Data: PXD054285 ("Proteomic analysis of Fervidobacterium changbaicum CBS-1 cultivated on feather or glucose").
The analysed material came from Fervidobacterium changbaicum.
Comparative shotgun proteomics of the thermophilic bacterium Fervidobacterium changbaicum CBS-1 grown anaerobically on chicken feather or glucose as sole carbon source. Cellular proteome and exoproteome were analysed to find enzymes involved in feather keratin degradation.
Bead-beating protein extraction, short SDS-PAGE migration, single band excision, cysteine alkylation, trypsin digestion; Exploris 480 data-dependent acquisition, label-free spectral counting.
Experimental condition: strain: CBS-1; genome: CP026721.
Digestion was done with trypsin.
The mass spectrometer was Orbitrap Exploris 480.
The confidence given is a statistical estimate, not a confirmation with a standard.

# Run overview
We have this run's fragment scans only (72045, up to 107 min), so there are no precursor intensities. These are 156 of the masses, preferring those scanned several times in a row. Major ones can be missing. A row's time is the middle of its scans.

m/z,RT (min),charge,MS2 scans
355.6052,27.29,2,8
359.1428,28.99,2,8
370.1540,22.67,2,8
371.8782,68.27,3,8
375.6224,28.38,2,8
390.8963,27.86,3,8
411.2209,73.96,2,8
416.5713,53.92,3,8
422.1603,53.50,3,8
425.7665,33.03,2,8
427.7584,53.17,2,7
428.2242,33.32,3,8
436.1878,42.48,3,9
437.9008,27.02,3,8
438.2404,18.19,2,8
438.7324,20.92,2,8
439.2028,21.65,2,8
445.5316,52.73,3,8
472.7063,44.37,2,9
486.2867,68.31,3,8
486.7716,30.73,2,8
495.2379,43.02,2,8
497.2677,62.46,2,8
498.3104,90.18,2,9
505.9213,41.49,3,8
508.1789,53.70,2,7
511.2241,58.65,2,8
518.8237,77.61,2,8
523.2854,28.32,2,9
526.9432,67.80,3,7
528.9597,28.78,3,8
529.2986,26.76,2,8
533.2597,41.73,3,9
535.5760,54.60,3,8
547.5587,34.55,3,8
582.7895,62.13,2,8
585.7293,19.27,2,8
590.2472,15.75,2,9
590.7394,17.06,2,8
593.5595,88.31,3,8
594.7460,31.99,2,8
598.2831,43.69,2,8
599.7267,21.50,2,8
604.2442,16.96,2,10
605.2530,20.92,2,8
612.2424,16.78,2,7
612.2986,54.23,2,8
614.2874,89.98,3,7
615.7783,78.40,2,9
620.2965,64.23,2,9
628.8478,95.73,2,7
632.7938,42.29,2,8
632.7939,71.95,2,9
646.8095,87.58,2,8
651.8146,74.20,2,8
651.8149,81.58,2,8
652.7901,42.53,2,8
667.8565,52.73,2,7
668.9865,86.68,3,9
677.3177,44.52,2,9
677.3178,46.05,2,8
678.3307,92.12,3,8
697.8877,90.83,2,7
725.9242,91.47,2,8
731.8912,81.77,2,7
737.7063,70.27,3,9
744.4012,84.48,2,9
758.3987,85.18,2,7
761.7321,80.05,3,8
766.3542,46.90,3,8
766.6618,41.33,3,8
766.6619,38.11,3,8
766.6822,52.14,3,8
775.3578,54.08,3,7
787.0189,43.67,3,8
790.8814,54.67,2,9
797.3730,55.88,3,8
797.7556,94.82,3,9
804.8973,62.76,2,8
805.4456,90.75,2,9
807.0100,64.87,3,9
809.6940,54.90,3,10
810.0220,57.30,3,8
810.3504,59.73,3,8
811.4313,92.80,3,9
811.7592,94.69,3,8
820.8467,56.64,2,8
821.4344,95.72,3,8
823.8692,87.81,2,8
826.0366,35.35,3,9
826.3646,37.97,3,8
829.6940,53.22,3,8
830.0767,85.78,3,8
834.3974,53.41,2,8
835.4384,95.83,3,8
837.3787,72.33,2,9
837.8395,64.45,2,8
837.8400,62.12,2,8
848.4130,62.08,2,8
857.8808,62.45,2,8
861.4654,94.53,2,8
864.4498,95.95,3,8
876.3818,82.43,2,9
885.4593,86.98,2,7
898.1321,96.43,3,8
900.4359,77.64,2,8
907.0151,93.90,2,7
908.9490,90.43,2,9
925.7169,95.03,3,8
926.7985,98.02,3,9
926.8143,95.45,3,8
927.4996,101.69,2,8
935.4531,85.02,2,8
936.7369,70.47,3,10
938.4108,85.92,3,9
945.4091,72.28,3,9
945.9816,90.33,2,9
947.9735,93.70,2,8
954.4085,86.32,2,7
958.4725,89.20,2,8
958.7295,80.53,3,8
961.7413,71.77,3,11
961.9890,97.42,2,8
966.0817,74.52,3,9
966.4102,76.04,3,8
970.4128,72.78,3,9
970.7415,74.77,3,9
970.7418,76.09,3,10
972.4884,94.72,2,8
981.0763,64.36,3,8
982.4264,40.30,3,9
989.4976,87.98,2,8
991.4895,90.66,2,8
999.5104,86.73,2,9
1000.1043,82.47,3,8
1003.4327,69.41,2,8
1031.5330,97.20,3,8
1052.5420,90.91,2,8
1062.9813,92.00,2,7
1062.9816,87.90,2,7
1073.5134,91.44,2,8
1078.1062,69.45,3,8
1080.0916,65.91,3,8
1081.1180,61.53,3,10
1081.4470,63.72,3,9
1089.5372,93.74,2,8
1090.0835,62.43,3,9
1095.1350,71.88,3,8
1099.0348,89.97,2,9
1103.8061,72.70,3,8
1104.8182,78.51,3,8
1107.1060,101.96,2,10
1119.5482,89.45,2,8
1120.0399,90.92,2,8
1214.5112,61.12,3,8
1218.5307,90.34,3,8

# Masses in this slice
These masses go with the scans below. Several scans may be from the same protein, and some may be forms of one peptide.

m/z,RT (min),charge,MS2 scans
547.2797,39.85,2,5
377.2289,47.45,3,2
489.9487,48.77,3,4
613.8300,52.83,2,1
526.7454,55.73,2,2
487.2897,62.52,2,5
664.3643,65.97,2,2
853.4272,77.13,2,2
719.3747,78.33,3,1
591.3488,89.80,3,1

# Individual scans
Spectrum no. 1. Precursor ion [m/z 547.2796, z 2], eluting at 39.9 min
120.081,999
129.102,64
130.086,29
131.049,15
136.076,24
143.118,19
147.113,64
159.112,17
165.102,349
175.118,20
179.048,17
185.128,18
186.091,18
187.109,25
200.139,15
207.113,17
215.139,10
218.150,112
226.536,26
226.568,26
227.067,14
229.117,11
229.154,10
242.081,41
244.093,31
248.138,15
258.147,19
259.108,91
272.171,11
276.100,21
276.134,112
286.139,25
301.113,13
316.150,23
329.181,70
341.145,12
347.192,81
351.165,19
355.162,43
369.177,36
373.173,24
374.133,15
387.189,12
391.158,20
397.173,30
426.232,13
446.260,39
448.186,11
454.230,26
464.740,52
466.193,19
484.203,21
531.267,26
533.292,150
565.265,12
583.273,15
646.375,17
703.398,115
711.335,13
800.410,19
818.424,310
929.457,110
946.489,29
Proposed sequence: FQDGISVEAK (prob. 0.99)
Peak labels:
| m/z | ion |
|---|---|
| 120.081 | imm F |
| 129.102 | y1-18 |
| 130.086 | y1-17 |
| 147.113 | y1 |
| 159.112 | internal-SV-28 |
| 187.109 | internal-SV |
| 200.139 | y2-18 |
| 218.150 | y2 |
| 229.117 | internal-VE |
| 244.093 | internal-QD |
| 248.138 | a2 |
| 258.147 | y5-18^2 |
| 259.108 | b2-17 |
| 276.134 | b2 |
| 286.139 | internal-DGI |
| 301.113 | internal-QDG |
| 316.150 | internal-SVE |
| 329.181 | y3-18 |
| 347.192 | y3 |
| 373.173 | internal-DGIS |
| 374.133 | b3-17 |
| 387.189 | internal-SVEA |
| 391.158 | b3 |
| 446.260 | y4 |
| 448.186 | b4 |
| 464.740 | y9-18^2 |
| 533.292 | y5 |
| 646.375 | y6 |
| 703.398 | y7 |
| 800.410 | y8-18 |
| 818.424 | y8 |
| 929.457 | y9-17 |
| 946.489 | y9 |

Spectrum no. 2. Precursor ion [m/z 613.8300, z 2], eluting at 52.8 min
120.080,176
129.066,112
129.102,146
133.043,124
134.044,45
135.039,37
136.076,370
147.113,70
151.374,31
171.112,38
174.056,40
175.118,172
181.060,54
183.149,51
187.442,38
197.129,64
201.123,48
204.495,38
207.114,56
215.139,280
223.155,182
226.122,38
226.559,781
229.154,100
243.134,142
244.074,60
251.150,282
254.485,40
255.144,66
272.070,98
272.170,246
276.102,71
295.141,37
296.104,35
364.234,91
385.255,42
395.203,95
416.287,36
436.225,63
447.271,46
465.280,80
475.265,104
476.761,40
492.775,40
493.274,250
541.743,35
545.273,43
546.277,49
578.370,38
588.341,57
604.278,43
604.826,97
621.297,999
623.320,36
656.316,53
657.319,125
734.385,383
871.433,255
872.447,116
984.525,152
Proposed sequence: EILHIPEGYR (prob. 0.99)
Peak labels:
| m/z | ion |
|---|---|
| 136.076 | imm Y |
| 175.118 | y1 |
| 215.139 | a2 |
| 223.155 | internal-LH-28 |
| 243.134 | b2 |
| 251.150 | internal-LH |
| 364.234 | internal-ILH |
| 395.203 | y3 |
| 436.225 | y7^2 |
| 465.280 | a4 |
| 475.265 | b4-18 |
| 492.775 | y8^2 |
| 493.274 | b4 |
| 588.341 | b5-18 |
| 604.278 | y5-17 |
| 604.826 | prec-18^2 |
| 621.297 | y5 |
| 734.385 | y6 |
| 871.433 | y7 |
| 984.525 | y8 |

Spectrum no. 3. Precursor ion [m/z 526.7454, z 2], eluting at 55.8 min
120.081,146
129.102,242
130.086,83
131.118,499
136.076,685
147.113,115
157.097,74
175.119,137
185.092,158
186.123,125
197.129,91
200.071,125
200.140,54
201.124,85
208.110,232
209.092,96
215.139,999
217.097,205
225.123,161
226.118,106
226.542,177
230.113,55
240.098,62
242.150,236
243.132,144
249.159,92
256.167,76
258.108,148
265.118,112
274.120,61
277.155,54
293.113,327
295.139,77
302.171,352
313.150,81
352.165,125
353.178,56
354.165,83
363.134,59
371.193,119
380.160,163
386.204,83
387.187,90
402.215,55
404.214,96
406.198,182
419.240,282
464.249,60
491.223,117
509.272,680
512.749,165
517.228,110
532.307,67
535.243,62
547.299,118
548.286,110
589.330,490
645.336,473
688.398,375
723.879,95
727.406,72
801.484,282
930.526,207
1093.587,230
Proposed sequence: unidentified
A peptide near this m/z would explain some peaks: LQEIYELVGKQEK (3+), giving y1 147.113, b2 242.150, b3 371.193, y3 404.214, y4 532.307, y5 589.330, y6 688.398, y7 801.484, y8 930.526, y9 1093.587

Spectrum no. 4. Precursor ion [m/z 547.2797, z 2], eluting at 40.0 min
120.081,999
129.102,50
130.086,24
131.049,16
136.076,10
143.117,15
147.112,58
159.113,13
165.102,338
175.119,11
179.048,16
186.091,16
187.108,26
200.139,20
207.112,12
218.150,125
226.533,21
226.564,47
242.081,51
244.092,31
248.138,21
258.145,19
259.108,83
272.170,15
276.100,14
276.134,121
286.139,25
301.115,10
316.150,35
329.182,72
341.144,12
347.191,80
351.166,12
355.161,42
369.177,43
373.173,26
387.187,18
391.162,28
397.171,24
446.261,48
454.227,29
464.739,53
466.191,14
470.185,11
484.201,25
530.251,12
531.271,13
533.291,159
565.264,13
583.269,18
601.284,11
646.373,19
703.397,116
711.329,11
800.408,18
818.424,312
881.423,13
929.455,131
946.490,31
Same precursor as scan 1 and at about the same time. The peaks in common include that scan's y2, y3, y4, y5, y6, y7, y8 and y9.
Proposed sequence: FQDGISVEAK (prob. 0.99)
Peak labels:
| m/z | ion |
|---|---|
| 120.081 | imm F |
| 129.102 | y1-18 |
| 130.086 | y1-17 |
| 147.112 | y1 |
| 159.113 | internal-SV-28 |
| 187.108 | internal-SV |
| 200.139 | y2-18 |
| 218.150 | y2 |
| 244.092 | internal-QD |
| 248.138 | a2 |
| 258.145 | y5-18^2 |
| 259.108 | b2-17 |
| 276.134 | b2 |
| 286.139 | internal-DGI |
| 301.115 | internal-QDG |
| 316.150 | internal-SVE |
| 329.182 | y3-18 |
| 347.191 | y3 |
| 373.173 | internal-DGIS |
| 387.187 | internal-SVEA |
| 391.162 | b3 |
| 446.261 | y4 |
| 464.739 | y9-18^2 |
| 533.291 | y5 |
| 646.373 | y6 |
| 703.397 | y7 |
| 800.408 | y8-18 |
| 818.424 | y8 |
| 929.455 | y9-17 |
| 946.490 | y9 |

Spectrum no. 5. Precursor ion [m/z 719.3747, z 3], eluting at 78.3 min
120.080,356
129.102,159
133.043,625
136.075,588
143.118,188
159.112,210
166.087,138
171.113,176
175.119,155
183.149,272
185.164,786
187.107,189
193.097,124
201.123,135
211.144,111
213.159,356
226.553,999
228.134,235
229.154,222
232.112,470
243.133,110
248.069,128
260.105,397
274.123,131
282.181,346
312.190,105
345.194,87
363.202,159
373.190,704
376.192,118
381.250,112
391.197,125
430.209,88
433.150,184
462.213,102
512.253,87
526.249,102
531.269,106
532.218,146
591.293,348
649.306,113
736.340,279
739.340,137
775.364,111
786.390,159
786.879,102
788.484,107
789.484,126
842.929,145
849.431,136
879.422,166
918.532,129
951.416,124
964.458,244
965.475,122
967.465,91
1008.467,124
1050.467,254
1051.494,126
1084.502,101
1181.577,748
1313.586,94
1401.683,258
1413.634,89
Proposed sequence: VLC[Carbamidomethyl]VIGIGYPDEQKDTHVL (prob. 0.90)
Peak labels:
| m/z | ion |
|---|---|
| 133.043 | imm C(cam) |
| 136.075 | imm Y |
| 185.164 | a2 |
| 213.159 | b2 |
| 228.134 | internal-GIG |
| 345.194 | a3 |
| 373.190 | b3 |
| 391.197 | internal-GIGY |
| 430.209 | internal-C[Carbamidomethyl]VIG |
| 591.293 | y10^2 |
| 786.390 | y14^2 |
| 842.929 | y15^2 |
| 1181.577 | y10 |

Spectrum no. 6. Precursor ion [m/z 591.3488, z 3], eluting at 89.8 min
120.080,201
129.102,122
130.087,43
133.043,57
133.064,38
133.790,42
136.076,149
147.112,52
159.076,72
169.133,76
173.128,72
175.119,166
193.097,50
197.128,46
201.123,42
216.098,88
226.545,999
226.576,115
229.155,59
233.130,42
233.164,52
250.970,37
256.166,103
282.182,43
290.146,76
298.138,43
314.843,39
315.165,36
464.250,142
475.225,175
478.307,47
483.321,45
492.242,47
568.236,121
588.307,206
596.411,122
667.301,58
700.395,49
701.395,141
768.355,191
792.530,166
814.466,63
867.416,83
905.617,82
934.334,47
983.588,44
Proposed sequence: KAGLLIPVIVTVYDDR (prob. 0.99)
Peak labels:
| m/z | ion |
|---|---|
| 120.080 | b3-18^2 |
| 136.076 | imm Y |
| 175.119 | y1 |
| 233.164 | b5-18^2 |
| 290.146 | y2 |
| 483.321 | b5 |
| 568.236 | y4 |
| 596.411 | b6 |
| 667.301 | y5 |
| 768.355 | y6 |
| 792.530 | b8 |
| 867.416 | y7 |
| 905.617 | b9 |

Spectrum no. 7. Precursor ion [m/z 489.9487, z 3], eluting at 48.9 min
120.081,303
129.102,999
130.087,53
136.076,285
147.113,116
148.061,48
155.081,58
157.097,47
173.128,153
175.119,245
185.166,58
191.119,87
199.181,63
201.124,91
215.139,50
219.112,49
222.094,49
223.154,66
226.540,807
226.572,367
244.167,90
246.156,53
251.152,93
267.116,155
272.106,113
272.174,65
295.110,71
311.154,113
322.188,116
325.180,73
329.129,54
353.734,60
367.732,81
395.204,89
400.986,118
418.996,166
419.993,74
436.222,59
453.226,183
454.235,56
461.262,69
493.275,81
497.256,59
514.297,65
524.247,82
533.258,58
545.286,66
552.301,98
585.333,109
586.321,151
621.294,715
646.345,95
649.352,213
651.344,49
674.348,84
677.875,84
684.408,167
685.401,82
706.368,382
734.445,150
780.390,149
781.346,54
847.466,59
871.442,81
Compared with scan 2, this peptide measures about 241.18 Da heavier. Recurring here: that scan's y1, y3, y5, y7 and y7^2. Shifted by that mass: that scan's b4 to 734.445 (b6 here).
Proposed sequence: IKEILHIPEGYR (prob. 0.99)
Peak labels:
| m/z | ion |
|---|---|
| 136.076 | imm Y |
| 175.119 | y1 |
| 311.154 | y5^2 |
| 367.732 | b6^2 |
| 395.204 | y3 |
| 436.222 | y7^2 |
| 493.275 | internal-EILH |
| 524.247 | y4 |
| 621.294 | y5 |
| 677.875 | y11^2 |
| 734.445 | b6 |
| 871.442 | y7 |
Further peaks fit a co-eluting peptide: MYVAPELR (2+), giving b2 295.110, y4 514.297, y5 585.333, y6 684.408, y7 847.466

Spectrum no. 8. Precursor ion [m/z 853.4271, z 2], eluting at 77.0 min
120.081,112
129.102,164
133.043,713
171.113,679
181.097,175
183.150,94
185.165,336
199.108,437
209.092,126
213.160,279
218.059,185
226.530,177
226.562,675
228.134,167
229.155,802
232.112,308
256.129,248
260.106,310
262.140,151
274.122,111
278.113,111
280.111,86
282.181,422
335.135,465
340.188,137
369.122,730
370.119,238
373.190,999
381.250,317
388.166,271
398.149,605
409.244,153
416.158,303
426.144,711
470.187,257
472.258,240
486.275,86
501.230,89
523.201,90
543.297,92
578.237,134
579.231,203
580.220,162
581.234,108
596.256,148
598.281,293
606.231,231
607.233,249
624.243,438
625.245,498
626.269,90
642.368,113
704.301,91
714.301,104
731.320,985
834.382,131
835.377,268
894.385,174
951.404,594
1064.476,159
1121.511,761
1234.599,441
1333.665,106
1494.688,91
Relative to scan 5, this peptide measures about 450.26 Da lighter. Recurring here: scan 5's b2 and b3. Shifted by that mass: scan 5's y10 to 731.320 (y6 here).
Proposed sequence: VLC[Carbamidomethyl]VIGIGYPDEQKD (prob. 0.99)
Peak labels:
| m/z | ion |
|---|---|
| 133.043 | imm C(cam) |
| 185.165 | a2 |
| 213.160 | b2 |
| 228.134 | internal-GIG |
| 262.140 | y2 |
| 373.190 | b3 |
| 470.187 | internal-PDEQ |
| 472.258 | b4 |
| 486.275 | internal-LC[Carbamidomethyl]VI |
| 501.230 | y4-18 |
| 598.281 | internal-PDEQK |
| 642.368 | b6 |
| 714.301 | y6-17 |
| 731.320 | y6 |
| 894.385 | y7 |
| 951.404 | y8 |
| 1121.511 | y10 |
| 1234.599 | y11 |
| 1333.665 | y12 |

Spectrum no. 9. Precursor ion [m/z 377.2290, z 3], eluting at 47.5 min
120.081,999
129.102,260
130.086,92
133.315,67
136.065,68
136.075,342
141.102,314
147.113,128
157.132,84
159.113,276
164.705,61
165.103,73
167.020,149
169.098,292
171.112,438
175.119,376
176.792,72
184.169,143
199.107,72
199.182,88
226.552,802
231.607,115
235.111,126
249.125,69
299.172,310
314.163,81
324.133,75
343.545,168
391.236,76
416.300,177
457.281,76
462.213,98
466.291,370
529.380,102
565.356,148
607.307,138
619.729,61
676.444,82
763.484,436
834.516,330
Proposed sequence: TPPASFLLKR (prob. 0.99)
Peak labels:
| m/z | ion |
|---|---|
| 120.081 | imm F |
| 141.102 | internal-PA-28 |
| 169.098 | internal-PA |
| 171.112 | a2 |
| 175.119 | y1 |
| 199.107 | b2 |
| 343.545 | y9^3 |
| 416.300 | y3 |
| 457.281 | y8-18^2 |
| 466.291 | y8^2 |
| 529.380 | y4 |
| 676.444 | y5 |
| 763.484 | y6 |
| 834.516 | y7 |

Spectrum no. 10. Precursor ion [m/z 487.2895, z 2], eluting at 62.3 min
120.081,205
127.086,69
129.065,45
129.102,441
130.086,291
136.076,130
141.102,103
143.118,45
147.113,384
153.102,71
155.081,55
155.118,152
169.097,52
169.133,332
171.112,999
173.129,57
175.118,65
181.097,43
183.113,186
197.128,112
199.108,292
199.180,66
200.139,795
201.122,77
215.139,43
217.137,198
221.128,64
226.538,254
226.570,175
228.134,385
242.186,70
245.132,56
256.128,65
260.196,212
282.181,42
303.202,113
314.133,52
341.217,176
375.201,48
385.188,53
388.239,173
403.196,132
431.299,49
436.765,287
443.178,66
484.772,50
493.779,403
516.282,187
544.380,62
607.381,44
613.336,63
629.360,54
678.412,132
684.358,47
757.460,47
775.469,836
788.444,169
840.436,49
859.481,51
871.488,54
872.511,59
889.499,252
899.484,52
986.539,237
Against scan 9, the neutral mass is about 156.10 Da lighter. The peaks in common include scan 9's b2. Shifted by that mass, divided by the ion's charge: that scan's y3 to 260.196 (y2 here), y6 to 607.381 (y5 here), y7 to 678.412 (y6 here), y8^2 to 388.239 (y7^2 here).
Proposed sequence: TPPASFLLK (prob. 0.99)
Peak labels:
| m/z | ion |
|---|---|
| 120.081 | imm F |
| 129.102 | y1-18 |
| 130.086 | y1-17 |
| 147.113 | y1 |
| 171.112 | a2 |
| 181.097 | b2-18 |
| 199.108 | b2 |
| 242.186 | y2-18 |
| 256.128 | internal-PAS |
| 260.196 | y2 |
| 388.239 | y7^2 |
| 403.196 | internal-PASF |
| 436.765 | y8^2 |
| 516.282 | internal-PASFL |
| 607.381 | y5 |
| 613.336 | internal-PPASFL |
| 629.360 | internal-PASFLL |
| 678.412 | y6 |
| 757.460 | y7-18 |
| 775.469 | y7 |
Further peaks fit a co-eluting peptide: NLLMPTDELKGVK (3+), giving b2 228.134, y3 303.202, b3 341.217, y4 431.299, y5 544.380, y7 788.444, y8 889.499

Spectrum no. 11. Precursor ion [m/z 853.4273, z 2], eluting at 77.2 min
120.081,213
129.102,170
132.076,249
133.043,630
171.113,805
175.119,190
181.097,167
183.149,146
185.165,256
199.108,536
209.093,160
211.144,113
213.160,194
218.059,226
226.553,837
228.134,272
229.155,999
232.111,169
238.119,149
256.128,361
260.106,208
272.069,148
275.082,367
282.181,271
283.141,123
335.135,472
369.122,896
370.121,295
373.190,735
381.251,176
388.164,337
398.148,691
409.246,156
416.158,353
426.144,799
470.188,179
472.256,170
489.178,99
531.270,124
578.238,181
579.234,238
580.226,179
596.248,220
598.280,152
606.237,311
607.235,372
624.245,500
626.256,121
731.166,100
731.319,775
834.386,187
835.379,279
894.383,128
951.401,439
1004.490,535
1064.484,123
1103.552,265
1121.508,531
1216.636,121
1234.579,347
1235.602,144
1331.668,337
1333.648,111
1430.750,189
Same precursor as scan 8 and at about the same time. Recurring here: scan 8's b3, b4, y6, y7, y8, y10, y11 and y12.
Proposed sequence: VLC[Carbamidomethyl]VIGIGYPDEQKD (prob. 0.99)
Peak labels:
| m/z | ion |
|---|---|
| 133.043 | imm C(cam) |
| 185.165 | a2 |
| 213.160 | b2 |
| 373.190 | b3 |
| 472.256 | b4 |
| 731.319 | y6 |
| 894.383 | y7 |
| 951.401 | y8 |
| 1064.484 | y9 |
| 1121.508 | y10 |
| 1234.579 | y11 |
| 1333.648 | y12 |

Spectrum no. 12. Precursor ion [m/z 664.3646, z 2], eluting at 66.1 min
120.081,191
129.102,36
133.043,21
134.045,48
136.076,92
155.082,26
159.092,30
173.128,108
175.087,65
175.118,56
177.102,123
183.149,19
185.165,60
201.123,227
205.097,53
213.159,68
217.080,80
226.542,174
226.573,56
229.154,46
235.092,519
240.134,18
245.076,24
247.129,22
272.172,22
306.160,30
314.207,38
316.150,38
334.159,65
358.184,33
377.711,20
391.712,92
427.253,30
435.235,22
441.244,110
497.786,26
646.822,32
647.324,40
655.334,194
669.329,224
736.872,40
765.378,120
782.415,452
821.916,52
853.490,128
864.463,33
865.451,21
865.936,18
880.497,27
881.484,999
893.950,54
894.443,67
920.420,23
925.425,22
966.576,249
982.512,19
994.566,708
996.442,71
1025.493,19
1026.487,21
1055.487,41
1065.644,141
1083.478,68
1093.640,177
Proposed sequence: NSRPVDLVIVTD (prob. 0.99)
Peak labels:
| m/z | ion |
|---|---|
| 134.045 | y1 |
| 173.128 | internal-VT-28 |
| 185.165 | internal-LV-28 |
| 201.123 | internal-VT |
| 213.159 | internal-LV |
| 217.080 | y2-18 |
| 235.092 | y2 |
| 314.207 | internal-IVT |
| 316.150 | y3-18 |
| 334.159 | y3 |
| 358.184 | b3 |
| 391.712 | b7^2 |
| 427.253 | internal-VDLV |
| 441.244 | b8^2 |
| 497.786 | b9^2 |
| 669.329 | b6 |
| 782.415 | b7 |
| 853.490 | a8 |
| 864.463 | b8-17 |
| 881.484 | b8 |
| 966.576 | a9 |
| 994.566 | b9 |
| 1065.644 | a10 |
| 1093.640 | b10 |

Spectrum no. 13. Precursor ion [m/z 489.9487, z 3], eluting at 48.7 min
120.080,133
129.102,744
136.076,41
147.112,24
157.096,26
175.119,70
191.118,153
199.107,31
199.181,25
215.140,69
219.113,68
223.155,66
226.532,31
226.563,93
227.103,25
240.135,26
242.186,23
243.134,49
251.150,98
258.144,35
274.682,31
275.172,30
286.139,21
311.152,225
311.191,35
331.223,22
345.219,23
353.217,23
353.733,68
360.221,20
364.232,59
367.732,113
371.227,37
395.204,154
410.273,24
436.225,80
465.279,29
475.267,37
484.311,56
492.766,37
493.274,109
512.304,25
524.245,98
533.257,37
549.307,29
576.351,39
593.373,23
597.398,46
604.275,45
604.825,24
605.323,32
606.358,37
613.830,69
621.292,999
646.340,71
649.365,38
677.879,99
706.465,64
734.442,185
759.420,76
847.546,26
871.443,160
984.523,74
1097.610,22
The same precursor as scan 7 and at about the same time. Shared peaks include that scan's y1, y3, y4, y5, y5^2, y7, y7^2 and y11^2.
Proposed sequence: IKEILHIPEGYR (prob. 0.99)
Peak labels:
| m/z | ion |
|---|---|
| 136.076 | imm Y |
| 175.119 | y1 |
| 199.107 | internal-PE-28 |
| 215.140 | internal-EI-28 |
| 223.155 | internal-LH-28 |
| 227.103 | internal-PE |
| 240.135 | internal-KE-18 |
| 242.186 | b2 |
| 243.134 | internal-EI |
| 251.150 | internal-LH |
| 258.144 | internal-KE |
| 311.152 | y5^2 |
| 353.217 | b3-18 |
| 364.232 | internal-ILH |
| 367.732 | b6^2 |
| 371.227 | b3 |
| 395.204 | y3 |
| 436.225 | y7^2 |
| 484.311 | b4 |
| 492.766 | y8^2 |
| 493.274 | internal-EILH |
| 524.245 | y4 |
| 549.307 | y9^2 |
| 597.398 | b5 |
| 604.275 | y5-17 |
| 604.825 | y10-18^2 |
| 605.323 | y10-17^2 |
| 613.830 | y10^2 |
| 621.292 | y5 |
| 677.879 | y11^2 |
| 847.546 | b7 |
| 871.443 | y7 |
| 984.523 | y8 |
| 1097.610 | y9 |

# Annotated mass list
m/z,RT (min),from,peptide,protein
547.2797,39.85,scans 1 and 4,FQDGISVEAK,Nitroreductase (A0ABX5QUY7)
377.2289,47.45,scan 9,TPPASFLLKR,rplK
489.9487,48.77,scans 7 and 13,IKEILHIPEGYR,Nitroreductase (A0ABX5QUY7)
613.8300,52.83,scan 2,EILHIPEGYR,Nitroreductase (A0ABX5QUY7)
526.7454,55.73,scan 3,unlabelled,-
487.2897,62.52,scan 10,TPPASFLLK,rplK
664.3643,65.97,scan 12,NSRPVDLVIVTD,Nitroreductase (A0ABX5QUY7)
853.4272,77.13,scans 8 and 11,VLC[Carbamidomethyl]VIGIGYPDEQKD,Nitroreductase (A0ABX5QUY7)
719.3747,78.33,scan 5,VLC[Carbamidomethyl]VIGIGYPDEQKDTHVL,Nitroreductase (A0ABX5QUY7)
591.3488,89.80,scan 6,KAGLLIPVIVTVYDDR,rplK

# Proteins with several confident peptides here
- Scans 1, 2, 4, 5, 7, 8, 11, 12 and 13: 6 peptides of Nitroreductase (CBS1_09875, A0ABX5QUY7). These scans cover residues 41-52 and 119-159 of its 172 residues.
- Scans 6, 9 and 10: 3 peptides of Large ribosomal subunit protein uL11 (rplK, A0ABX5QQY4). These scans cover residues 49-64 and 72-81 of its 141 residues.